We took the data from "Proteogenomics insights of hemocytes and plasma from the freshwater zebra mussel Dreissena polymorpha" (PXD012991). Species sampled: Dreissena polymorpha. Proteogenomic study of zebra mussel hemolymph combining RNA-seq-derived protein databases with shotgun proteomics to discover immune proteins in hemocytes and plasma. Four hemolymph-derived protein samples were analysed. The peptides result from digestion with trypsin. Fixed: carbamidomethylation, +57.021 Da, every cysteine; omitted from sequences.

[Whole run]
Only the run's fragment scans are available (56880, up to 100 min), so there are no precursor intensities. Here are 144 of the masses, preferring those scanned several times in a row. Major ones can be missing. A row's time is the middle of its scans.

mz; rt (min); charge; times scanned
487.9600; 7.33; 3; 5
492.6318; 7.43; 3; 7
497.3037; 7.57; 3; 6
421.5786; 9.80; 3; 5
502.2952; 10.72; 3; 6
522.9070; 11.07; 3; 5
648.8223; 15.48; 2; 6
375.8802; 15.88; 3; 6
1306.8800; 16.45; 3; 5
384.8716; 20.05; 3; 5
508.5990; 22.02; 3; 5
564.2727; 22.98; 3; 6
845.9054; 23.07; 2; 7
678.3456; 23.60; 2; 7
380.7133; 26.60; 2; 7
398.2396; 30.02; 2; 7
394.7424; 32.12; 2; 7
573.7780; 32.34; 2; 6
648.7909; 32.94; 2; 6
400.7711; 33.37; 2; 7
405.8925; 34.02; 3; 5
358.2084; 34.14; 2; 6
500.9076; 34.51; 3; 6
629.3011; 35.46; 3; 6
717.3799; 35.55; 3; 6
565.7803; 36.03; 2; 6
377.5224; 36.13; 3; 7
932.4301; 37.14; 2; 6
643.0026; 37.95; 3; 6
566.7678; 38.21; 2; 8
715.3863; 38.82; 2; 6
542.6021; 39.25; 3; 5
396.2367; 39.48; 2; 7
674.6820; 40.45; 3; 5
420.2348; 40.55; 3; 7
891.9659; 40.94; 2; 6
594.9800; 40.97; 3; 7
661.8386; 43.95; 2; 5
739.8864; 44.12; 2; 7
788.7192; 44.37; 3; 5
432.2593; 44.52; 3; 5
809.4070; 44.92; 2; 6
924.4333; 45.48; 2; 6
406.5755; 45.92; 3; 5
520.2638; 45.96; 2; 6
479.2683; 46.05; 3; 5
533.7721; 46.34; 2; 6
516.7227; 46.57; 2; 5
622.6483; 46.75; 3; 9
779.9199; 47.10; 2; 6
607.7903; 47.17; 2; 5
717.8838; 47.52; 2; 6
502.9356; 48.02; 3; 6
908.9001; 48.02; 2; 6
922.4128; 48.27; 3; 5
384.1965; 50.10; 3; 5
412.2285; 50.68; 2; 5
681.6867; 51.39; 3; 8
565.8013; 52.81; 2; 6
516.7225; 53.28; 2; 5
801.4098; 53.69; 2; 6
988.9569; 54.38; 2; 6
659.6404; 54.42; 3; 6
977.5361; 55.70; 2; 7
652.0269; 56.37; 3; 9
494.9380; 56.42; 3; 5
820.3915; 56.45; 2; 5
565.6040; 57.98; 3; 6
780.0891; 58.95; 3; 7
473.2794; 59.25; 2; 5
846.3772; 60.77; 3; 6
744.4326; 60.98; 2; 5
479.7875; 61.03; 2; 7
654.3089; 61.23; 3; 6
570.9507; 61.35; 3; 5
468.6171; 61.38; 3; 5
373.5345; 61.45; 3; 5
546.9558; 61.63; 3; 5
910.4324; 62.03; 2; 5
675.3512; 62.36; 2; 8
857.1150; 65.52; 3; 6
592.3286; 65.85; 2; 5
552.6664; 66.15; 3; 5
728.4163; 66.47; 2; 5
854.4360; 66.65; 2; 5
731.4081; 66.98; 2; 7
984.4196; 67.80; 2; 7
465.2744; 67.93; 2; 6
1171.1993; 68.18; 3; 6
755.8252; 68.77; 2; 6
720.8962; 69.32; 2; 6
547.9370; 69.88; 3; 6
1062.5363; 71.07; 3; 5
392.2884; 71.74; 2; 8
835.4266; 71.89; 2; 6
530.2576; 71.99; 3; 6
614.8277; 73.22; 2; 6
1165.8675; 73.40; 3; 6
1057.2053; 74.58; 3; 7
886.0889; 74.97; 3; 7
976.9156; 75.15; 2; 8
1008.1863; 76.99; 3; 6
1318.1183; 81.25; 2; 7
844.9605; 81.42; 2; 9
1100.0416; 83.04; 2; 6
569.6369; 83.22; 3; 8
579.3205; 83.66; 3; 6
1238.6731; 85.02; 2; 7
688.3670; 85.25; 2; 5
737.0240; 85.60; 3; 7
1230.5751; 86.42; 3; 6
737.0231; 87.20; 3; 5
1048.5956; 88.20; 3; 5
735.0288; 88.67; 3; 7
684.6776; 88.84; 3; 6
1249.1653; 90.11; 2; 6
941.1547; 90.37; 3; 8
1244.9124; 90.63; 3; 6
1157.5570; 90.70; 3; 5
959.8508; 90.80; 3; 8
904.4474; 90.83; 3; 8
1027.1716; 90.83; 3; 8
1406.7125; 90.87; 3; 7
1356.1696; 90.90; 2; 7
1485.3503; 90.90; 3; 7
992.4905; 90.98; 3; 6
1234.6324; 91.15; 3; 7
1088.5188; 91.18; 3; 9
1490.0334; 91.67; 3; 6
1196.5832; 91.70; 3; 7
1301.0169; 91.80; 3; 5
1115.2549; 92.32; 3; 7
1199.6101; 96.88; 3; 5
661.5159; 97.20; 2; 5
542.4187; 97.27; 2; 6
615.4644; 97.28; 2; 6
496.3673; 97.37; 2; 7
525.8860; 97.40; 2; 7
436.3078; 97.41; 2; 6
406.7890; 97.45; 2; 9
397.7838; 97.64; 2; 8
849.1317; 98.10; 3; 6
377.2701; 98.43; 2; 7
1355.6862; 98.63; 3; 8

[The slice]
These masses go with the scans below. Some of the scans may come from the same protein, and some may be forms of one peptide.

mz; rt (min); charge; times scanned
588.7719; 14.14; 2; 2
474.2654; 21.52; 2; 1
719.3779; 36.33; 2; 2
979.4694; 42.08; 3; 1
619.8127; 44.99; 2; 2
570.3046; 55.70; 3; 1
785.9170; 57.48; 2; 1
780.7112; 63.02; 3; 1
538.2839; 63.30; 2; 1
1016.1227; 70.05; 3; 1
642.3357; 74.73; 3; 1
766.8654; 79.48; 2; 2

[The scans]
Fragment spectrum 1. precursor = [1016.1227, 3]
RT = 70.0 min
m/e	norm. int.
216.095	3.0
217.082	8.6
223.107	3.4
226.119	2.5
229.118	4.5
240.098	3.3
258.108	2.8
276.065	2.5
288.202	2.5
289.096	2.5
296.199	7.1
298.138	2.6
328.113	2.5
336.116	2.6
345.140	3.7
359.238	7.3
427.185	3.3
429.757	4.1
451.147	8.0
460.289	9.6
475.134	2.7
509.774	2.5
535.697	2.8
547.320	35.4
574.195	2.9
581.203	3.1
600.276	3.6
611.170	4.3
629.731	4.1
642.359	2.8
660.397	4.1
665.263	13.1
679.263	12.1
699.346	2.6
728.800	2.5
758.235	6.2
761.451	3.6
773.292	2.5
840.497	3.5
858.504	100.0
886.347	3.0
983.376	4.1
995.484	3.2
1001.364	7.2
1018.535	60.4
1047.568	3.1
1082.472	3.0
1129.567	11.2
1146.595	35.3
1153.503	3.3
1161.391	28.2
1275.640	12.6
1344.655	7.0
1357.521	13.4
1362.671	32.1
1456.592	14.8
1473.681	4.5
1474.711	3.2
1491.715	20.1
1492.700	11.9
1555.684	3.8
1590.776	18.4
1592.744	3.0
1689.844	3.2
First choice: DGYDCFKDCPVVVESEQCPTISTAIR
Reliability: secure
Lower-ranked matches: none close
From: Uncharacterized protein (DPMN_177718, A0A9D4EDT3)
Assignments: 858.504 = y8, 1018.535 = y9, 547.320 = y5, 1146.595 = y10, 1362.671 = y12, 1161.391 = b9, 1491.715 = y13, 1590.776 = y14, 1456.592 = b12, 1357.521 = b11, 1275.640 = y11, 679.263 = b11^2, 1129.567 = y10-NH3, 460.289 = y4, 217.082 = ES internal, 451.147 = b4, 359.238 = y3, 1001.364 = b8, 296.199 = PVV internal, 1344.655 = y12-H2O, 758.235 = b6, 229.118 = VE internal, 1473.681 = y13-H2O, 611.170 = b5, 629.731 = b10^2, 429.757 = y8^2, 660.397 = y6, 345.140 = SEQ internal, 761.451 = y7, 840.497 = y8-H2O, 240.098 = EQ-H2O internal, 1689.844 = y15, 581.203 = b9^2, 886.347 = b7, 258.108 = EQ internal, 336.116 = b3, 509.774 = y9^2, 288.202 = y2, 728.800 = b12^2, 289.096 = QC internal, 276.065 = DC internal

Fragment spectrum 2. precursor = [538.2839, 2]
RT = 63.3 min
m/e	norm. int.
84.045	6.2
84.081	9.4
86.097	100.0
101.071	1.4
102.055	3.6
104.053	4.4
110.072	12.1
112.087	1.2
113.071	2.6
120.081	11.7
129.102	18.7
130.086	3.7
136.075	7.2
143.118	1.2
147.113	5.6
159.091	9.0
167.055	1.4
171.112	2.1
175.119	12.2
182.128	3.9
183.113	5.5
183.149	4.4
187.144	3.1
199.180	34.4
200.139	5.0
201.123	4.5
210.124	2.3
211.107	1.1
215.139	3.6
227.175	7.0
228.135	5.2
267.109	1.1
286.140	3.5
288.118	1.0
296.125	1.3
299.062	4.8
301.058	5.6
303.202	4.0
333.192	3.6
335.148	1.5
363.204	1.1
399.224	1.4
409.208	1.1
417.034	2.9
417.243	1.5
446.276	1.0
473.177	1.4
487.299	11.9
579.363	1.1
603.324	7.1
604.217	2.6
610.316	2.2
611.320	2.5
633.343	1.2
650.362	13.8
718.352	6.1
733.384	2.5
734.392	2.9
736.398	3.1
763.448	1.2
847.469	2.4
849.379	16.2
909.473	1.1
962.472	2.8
First choice: LIMDWNGVK
Reliability: secure
Lower-ranked matches: none close
From: Uncharacterized protein (DPMN_177718, A0A9D4EDT3)
Assignments: 86.097 = imm. L/I, 199.180 = a2, 129.102 = y1-H2O, 84.081 = imm. K-NH3, 159.091 = imm. W, 603.324 = y5, 227.175 = b2, 718.352 = y6, 147.113 = y1, 104.053 = imm. M, 303.202 = y3, 130.086 = y1-NH3, 962.472 = y8, 417.243 = y4, 473.177 = DWNG internal

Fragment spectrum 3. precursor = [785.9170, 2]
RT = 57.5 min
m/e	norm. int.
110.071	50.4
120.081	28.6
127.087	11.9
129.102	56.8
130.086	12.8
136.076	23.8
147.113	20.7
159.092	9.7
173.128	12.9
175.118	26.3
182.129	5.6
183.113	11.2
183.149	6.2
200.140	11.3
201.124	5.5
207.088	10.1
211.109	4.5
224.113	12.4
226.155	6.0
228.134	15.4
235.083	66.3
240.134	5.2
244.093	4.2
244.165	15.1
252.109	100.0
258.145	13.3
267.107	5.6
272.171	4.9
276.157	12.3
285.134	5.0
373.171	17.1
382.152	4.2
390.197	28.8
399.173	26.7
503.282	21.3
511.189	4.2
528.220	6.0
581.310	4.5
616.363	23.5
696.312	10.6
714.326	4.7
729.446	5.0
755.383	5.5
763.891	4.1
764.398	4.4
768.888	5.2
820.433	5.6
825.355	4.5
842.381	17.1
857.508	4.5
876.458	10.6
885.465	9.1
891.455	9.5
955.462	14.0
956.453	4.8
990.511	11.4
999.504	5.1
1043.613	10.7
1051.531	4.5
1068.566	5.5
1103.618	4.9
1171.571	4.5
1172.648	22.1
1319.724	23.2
First choice: NHFESVQILLNEK
Reliability: secure
Lower-ranked matches: none close
From: Uncharacterized protein (DPMN_177718, A0A9D4EDT3)
Assignments: 252.109 = b2, 235.083 = b2-NH3, 129.102 = y1-H2O, 110.071 = imm. H, 390.197 = y3, 120.081 = imm. F, 399.173 = b3, 616.363 = y5, 1319.724 = y11, 1172.648 = y10, 503.282 = y4, 147.113 = y1, 373.171 = y3-NH3, 842.381 = b7, 228.134 = VQ internal, 955.462 = b8, 258.145 = y2-H2O, 130.086 = y1-NH3, 224.113 = a2, 276.157 = y2, 200.140 = VQ-CO internal, 1043.613 = y9, 696.312 = b6-H2O, 528.220 = b4, 729.446 = y6, 285.134 = HF internal, 714.326 = b6, 857.508 = y7, 825.355 = b7-NH3, 1051.531 = b9-NH3, 382.152 = b3-NH3, 244.093 = NE internal, 511.189 = b4-NH3

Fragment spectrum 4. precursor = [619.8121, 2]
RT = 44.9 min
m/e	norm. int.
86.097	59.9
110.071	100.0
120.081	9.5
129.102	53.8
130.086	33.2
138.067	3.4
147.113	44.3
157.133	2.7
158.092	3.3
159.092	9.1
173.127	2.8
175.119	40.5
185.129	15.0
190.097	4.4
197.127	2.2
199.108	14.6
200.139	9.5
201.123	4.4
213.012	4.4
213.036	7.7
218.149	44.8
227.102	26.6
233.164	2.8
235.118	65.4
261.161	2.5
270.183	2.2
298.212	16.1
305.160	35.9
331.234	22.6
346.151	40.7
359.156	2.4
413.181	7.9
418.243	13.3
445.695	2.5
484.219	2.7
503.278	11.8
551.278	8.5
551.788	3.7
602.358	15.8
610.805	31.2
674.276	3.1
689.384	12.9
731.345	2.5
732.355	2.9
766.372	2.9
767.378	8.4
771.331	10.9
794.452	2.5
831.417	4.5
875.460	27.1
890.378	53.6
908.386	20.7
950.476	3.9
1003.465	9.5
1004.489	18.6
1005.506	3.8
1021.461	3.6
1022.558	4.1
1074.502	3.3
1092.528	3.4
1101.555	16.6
First choice: HPEWSVGDIAK
Reliability: secure
Lower-ranked matches: none close
From: HMG box domain-containing protein (DPMN_112028, A0A9D4QPJ6)
Assignments: 110.071 = imm. H, 235.118 = b2, 86.097 = imm. L/I, 129.102 = y1-H2O, 890.378 = b8-H2O, 218.149 = y2, 147.113 = y1, 346.151 = b3-H2O, 130.086 = y1-NH3, 610.805 = precursor-H2O^2, 875.460 = y8, 227.102 = PE internal, 331.234 = y3, 908.386 = b8, 1004.489 = y9, 1101.555 = y10, 602.358 = y6, 185.129 = IA internal, 199.108 = PE-CO internal, 689.384 = y7, 503.278 = y5, 200.139 = y2-H2O, 1003.465 = b9-H2O, 159.092 = imm. W, 551.278 = y10^2, 413.181 = PEW internal, 201.123 = y2-NH3, 1021.461 = b9, 1092.528 = b10, 1074.502 = b10-H2O, 157.133 = IA-CO internal, 445.695 = b8-H2O^2, 359.156 = SVGD internal

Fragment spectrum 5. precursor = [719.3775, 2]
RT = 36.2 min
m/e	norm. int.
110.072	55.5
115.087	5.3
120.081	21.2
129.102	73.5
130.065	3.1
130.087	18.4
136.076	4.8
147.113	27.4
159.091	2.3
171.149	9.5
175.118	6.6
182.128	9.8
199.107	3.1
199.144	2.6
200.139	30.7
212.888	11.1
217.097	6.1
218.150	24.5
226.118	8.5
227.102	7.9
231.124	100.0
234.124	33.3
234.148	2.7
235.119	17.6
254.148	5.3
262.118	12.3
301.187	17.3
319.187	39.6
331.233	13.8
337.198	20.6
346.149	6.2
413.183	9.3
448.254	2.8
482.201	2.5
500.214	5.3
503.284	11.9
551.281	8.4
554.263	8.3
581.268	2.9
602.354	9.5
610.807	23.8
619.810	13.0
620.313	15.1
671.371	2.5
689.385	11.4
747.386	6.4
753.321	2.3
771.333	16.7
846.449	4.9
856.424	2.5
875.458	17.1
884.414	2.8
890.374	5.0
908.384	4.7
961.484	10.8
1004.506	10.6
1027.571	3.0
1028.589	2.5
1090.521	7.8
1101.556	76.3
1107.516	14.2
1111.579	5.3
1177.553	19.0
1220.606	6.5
Compared with scan 4, this peptide measures about 199.13 Da heavier. The peaks in common include scan 4's y3, y5, y6, y7, y8, y9, y10 and y10^2. Shifted by that mass: scan 4's b8 to 1107.516 (b10 here), b9 to 1220.606 (b11 here).
First choice: AKHPEWSVGDIAK
Reliability: secure
Lower-ranked matches: none close
From: HMG box domain-containing protein (DPMN_112028, A0A9D4QPJ6)
Assignments: 1101.556 = y10, 129.102 = y1-H2O, 110.072 = imm. H, 319.187 = b3-H2O, 200.139 = b2, 147.113 = y1, 218.150 = y2, 610.807 = b11^2, 337.198 = b3, 130.087 = y1-NH3, 235.119 = HP internal, 875.458 = y8, 620.313 = y11^2 iso1, 1107.516 = b10, 331.233 = y3, 619.810 = y11^2, 503.284 = y5, 689.385 = y7, 1004.506 = y9, 182.128 = b2-H2O, 602.354 = y6, 413.183 = PEW internal, 551.281 = y10^2, 554.263 = b10^2, 227.102 = PE internal, 1220.606 = b11, 500.214 = PEWS internal, 199.107 = PE-CO internal, 671.371 = y7-H2O, 159.091 = imm. W

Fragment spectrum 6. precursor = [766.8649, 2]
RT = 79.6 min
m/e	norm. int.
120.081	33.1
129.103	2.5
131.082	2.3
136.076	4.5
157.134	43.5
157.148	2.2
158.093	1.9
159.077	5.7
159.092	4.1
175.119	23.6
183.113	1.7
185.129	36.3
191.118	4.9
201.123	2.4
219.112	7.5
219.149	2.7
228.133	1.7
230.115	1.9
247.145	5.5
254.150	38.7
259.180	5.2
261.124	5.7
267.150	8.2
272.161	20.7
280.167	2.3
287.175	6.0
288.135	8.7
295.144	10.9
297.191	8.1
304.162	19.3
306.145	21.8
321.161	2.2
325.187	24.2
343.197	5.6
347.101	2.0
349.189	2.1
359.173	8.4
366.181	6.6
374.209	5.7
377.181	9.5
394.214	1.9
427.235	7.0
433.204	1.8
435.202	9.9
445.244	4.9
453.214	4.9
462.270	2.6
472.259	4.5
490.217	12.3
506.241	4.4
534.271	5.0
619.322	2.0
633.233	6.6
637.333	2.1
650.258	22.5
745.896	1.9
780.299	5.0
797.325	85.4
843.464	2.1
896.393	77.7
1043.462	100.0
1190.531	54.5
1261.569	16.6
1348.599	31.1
First choice: ALSAFFVFCGEER
Reliability: secure
Lower-ranked matches: none close
From: HMG box domain-containing protein (DPMN_112028, A0A9D4QPJ6)
Assignments: 1043.462 = y8, 797.325 = y6, 896.393 = y7, 1190.531 = y9, 157.134 = a2, 254.150 = b3-H2O, 185.129 = b2, 120.081 = imm. F, 1348.599 = y11, 325.187 = b4-H2O, 175.119 = y1, 650.258 = y5, 306.145 = SAF internal, 272.161 = b3, 304.162 = y2, 1261.569 = y10, 295.144 = FF internal, 288.135 = SAF-H2O internal, 267.150 = FF-CO internal, 219.112 = AF internal, 633.233 = y5-NH3, 366.181 = AFF internal, 159.077 = SA internal, 343.197 = b4, 247.145 = FV internal, 780.299 = y6-NH3, 191.118 = AF-CO internal, 453.214 = SAFF internal, 472.259 = b5-H2O, 219.149 = FV-CO internal, 201.123 = LS internal, 131.082 = SA-CO internal, 637.333 = b6, 347.101 = CGE internal, 619.322 = b6-H2O, 158.093 = y1-NH3, 394.214 = FFV internal, 433.204 = y3, 183.113 = LS-H2O internal

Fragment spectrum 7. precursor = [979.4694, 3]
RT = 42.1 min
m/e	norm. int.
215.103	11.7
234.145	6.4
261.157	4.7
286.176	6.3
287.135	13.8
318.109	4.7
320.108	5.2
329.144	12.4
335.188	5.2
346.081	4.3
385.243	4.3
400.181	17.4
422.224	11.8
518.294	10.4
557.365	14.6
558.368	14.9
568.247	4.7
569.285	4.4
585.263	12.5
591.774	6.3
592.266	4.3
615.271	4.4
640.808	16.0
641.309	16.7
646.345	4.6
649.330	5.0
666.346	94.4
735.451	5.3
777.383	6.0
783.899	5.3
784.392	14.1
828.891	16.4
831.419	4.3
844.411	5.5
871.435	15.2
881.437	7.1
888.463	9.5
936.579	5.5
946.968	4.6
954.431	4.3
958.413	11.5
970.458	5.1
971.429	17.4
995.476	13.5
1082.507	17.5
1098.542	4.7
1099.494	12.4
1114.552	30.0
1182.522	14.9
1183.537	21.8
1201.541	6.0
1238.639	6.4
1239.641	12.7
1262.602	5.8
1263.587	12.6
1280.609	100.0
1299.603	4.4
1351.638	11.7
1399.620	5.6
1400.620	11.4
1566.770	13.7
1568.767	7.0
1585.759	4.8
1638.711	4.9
First choice: DVNANAQKEETVATNAPTSNSQPFSTSK
Reliability: secure
Lower-ranked matches: none close
From: Uncharacterized protein (DPMN_177718, A0A9D4EDT3)
Assignments: 1280.609 = y12, 666.346 = y6, 1183.537 = y11, 1082.507 = y10, 400.181 = b4, 641.309 = b12-H2O^2, 828.891 = b16^2, 640.808 = y12^2, 1182.522 = b11-H2O, 287.135 = ATN internal, 995.476 = y9, 1263.587 = y12-NH3, 585.263 = b6, 1099.494 = b10, 329.144 = b3, 422.224 = y4, 215.103 = b2, 1351.638 = y13, 881.437 = y8, 234.145 = y2, 591.774 = b11-H2O^2, 777.383 = y7-NH3, 1262.602 = y12-H2O, 335.188 = y3, 970.458 = b9, 649.330 = y6-NH3, 1585.759 = b15, 569.285 = y5, 615.271 = PTSNSQ internal, 1299.603 = b12, 592.266 = b11-NH3^2

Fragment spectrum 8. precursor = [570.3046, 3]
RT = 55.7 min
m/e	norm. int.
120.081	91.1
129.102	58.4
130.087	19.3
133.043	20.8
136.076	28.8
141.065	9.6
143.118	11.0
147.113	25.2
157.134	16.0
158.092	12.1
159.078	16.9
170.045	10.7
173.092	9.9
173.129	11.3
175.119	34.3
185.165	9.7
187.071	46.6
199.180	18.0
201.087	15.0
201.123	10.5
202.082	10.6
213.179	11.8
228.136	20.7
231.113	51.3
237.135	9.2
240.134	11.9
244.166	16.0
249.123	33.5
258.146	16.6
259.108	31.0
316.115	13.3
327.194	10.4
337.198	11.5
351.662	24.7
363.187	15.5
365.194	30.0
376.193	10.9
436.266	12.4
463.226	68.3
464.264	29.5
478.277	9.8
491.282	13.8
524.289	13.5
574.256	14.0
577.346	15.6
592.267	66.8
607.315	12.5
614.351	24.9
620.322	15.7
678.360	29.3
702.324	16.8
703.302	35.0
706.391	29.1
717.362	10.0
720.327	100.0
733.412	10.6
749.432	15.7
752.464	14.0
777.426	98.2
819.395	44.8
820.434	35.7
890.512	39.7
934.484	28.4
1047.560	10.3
First choice: VGAHVLEAIVQESNSR
Reliability: secure
Lower-ranked matches: none close
From: Uncharacterized protein (DPMN_177718, A0A9D4EDT3)
Assignments: 720.327 = y6, 777.426 = b8, 463.226 = y4, 592.267 = y5, 129.102 = a2, 819.395 = y7, 890.512 = b9, 703.302 = y6-NH3, 175.119 = y1, 365.194 = b4, 464.264 = b5, 706.391 = b7, 351.662 = y6-H2O^2, 228.136 = b3, 702.324 = y6-H2O, 749.432 = a8, 577.346 = b6, 201.087 = EA internal, 574.256 = y5-H2O, 436.266 = a5, 158.092 = y1-NH3, 337.198 = a4, 376.193 = y3, 202.082 = SN internal, 173.092 = EA-CO internal, 237.135 = HV internal

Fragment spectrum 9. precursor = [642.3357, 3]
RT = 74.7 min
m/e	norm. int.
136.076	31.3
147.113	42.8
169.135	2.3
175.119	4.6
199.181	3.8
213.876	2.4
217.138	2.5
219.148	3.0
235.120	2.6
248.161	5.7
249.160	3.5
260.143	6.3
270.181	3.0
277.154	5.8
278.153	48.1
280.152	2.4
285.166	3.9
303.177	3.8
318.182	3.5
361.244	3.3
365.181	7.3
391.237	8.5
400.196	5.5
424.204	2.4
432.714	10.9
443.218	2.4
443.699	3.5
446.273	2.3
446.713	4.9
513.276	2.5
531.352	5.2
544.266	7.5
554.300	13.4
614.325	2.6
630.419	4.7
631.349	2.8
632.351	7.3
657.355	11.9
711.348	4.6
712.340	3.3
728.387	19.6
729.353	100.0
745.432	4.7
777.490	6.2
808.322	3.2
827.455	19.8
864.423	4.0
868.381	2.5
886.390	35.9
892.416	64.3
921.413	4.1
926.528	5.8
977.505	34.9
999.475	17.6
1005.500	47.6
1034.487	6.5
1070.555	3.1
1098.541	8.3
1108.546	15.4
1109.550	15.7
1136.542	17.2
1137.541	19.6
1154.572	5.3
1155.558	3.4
First choice: ELRDEGADIVVALTHMR
Reliability: secure
Lower-ranked matches: none close
From: Uncharacterized protein (DPMN_177718, A0A9D4EDT3)
Assignments: 886.390 = b8, 827.455 = y7, 728.387 = y6, 999.475 = b9, 657.355 = y5, 1098.541 = b10, 544.266 = y4, 926.528 = y8, 175.119 = y1, 443.699 = b8^2, 1070.555 = a10, 868.381 = b8-H2O, 443.218 = y3
Likely co-fragmented peptide: ILPHDNDTGALFVAVITK, charge 3, m/z 642.02; its peaks: 147.113 = y1, 248.161 = y2, 361.244 = y3, 531.352 = y5, 630.419 = y6, 777.490 = y7, 1034.487 = b10

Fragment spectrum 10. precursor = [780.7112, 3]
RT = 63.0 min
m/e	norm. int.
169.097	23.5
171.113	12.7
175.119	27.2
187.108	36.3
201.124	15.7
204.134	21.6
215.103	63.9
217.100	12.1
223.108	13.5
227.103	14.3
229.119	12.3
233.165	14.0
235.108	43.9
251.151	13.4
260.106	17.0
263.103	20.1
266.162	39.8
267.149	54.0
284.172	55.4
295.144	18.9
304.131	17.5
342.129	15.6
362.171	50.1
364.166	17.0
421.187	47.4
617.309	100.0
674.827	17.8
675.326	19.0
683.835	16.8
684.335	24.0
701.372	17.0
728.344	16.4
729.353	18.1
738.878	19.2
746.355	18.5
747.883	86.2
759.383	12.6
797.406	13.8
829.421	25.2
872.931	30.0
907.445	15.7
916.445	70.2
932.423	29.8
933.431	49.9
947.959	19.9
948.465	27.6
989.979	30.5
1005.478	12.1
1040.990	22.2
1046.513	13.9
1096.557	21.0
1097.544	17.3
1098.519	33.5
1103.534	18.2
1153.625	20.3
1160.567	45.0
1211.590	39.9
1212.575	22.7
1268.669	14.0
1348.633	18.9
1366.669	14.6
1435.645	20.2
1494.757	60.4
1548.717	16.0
First choice: VDFFSSYPEDETLRQEIHK
Reliability: secure
Lower-ranked matches: none close
From: Uncharacterized protein (DPMN_177718, A0A9D4EDT3)
Assignments: 747.883 = y12^2, 916.445 = y15^2, 215.103 = b2, 1494.757 = y12, 284.172 = y2, 267.149 = y2-NH3, 362.171 = b3, 266.162 = y2-H2O, 187.108 = a2, 989.979 = y16^2, 872.931 = y14^2, 829.421 = y13^2, 1153.625 = y9, 738.878 = y12-H2O^2, 907.445 = y15-H2O^2, 342.129 = PED internal, 1268.669 = y10

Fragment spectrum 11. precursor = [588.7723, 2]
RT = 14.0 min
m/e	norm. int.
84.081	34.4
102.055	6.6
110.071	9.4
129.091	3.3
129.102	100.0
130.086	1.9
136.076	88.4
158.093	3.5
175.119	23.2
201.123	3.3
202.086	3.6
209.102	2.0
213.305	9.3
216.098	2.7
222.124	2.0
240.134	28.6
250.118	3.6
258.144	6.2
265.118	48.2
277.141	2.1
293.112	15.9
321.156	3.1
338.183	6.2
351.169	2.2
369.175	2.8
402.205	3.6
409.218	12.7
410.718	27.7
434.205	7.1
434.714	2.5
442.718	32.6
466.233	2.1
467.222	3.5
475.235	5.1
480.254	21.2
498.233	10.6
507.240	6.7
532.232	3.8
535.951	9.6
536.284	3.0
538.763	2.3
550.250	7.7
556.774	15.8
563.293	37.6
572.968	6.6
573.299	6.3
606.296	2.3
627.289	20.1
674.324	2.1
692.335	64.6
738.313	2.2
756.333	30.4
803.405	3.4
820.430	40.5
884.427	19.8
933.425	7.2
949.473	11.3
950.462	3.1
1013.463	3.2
First choice: YEKEM(ox)AAYR
Reliability: secure
Lower-ranked matches: none close
From: HMG box domain-containing protein (DPMN_112028, A0A9D4QPJ6)
Assignments: 136.076 = imm. Y, 692.335 = y6-CH4SO, 265.118 = a2, 820.430 = y7-CH4SO, 563.293 = y5-CH4SO, 84.081 = imm. K-NH3, 442.718 = y7^2, 756.333 = y6, 240.134 = EK-H2O internal, 410.718 = y7-CH4SO^2, 175.119 = y1, 480.254 = y4, 627.289 = y5, 884.427 = y7, 293.112 = b2, 556.774 = precursor-CH4SO^2, 409.218 = y3, 949.473 = y8-CH4SO, 498.233 = y8-H2O^2, 550.250 = b4, 434.205 = y7-NH3^2, 507.240 = y8^2, 102.055 = imm. E, 258.144 = EK internal, 338.183 = y2, 532.232 = b4-H2O, 158.093 = y1-NH3, 1013.463 = y8, 321.156 = y2-NH3, 738.313 = y6-H2O

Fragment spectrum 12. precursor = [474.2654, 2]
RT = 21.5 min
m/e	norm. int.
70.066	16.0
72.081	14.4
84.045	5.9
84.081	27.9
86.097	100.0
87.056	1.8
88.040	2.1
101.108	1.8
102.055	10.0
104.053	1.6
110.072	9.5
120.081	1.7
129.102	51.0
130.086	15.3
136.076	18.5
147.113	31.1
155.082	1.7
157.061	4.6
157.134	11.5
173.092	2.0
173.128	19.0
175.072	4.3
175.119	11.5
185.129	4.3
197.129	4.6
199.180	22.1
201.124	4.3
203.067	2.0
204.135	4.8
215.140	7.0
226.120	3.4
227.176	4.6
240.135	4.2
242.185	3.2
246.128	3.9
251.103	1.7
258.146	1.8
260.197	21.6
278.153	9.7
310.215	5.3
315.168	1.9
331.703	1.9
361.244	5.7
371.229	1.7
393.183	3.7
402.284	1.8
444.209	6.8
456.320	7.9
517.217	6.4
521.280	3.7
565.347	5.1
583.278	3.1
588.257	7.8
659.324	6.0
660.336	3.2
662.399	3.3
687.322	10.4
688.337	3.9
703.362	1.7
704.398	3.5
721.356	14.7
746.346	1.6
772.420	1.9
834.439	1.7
First choice: LLAEKDMK
Reliability: secure
Lower-ranked matches: none close
From: Uncharacterized protein (DPMN_177718, A0A9D4EDT3)
Assignments: 86.097 = imm. L/I, 129.102 = y1-H2O, 147.113 = y1, 84.081 = imm. K-NH3, 199.180 = a2, 130.086 = y1-NH3, 721.356 = y6, 102.055 = imm. E, 278.153 = y2, 444.209 = AEKD internal, 84.045 = imm. E-H2O, 227.176 = b2, 393.183 = y3, 521.280 = y4, 88.040 = imm. D, 101.108 = imm. K, 834.439 = y7, 104.053 = imm. M

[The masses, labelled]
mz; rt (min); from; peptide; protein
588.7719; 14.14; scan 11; YEKEM(ox)AAYR; HMG box domain-containing protein (A0A9D4QPJ6)
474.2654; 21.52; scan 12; LLAEKDMK; Uncharacterized protein (A0A9D4EDT3)
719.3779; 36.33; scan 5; AKHPEWSVGDIAK; HMG box domain-containing protein (A0A9D4QPJ6)
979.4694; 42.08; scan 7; DVNANAQKEETVATNAPTSNSQPFSTSK; Uncharacterized protein (A0A9D4EDT3)
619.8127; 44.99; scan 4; HPEWSVGDIAK; HMG box domain-containing protein (A0A9D4QPJ6)
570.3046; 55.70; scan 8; VGAHVLEAIVQESNSR; Uncharacterized protein (A0A9D4EDT3)
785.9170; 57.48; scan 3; NHFESVQILLNEK; Uncharacterized protein (A0A9D4EDT3)
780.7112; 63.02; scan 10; VDFFSSYPEDETLRQEIHK; Uncharacterized protein (A0A9D4EDT3)
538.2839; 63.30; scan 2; LIMDWNGVK; Uncharacterized protein (A0A9D4EDT3)
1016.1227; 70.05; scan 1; DGYDCFKDCPVVVESEQCPTISTAIR; Uncharacterized protein (A0A9D4EDT3)
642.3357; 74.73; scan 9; ELRDEGADIVVALTHMR; Uncharacterized protein (A0A9D4EDT3)
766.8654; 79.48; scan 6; ALSAFFVFCGEER; HMG box domain-containing protein (A0A9D4QPJ6)

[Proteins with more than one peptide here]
- Scans 1, 2, 3, 7, 8, 9, 10 and 12: 8 peptides of Uncharacterized protein (DPMN_177718, A0A9D4EDT3). These scans cover residues 125-133, 171-187, 251-269, 432-470, 519-546 and 668-691 of its 724 residues.
- Scans 4, 5, 6 and 11: 4 peptides of HMG box domain-containing protein (DPMN_112028, A0A9D4QPJ6). These scans cover residues 100-112, 117-129 and 155-163 of its 205 residues.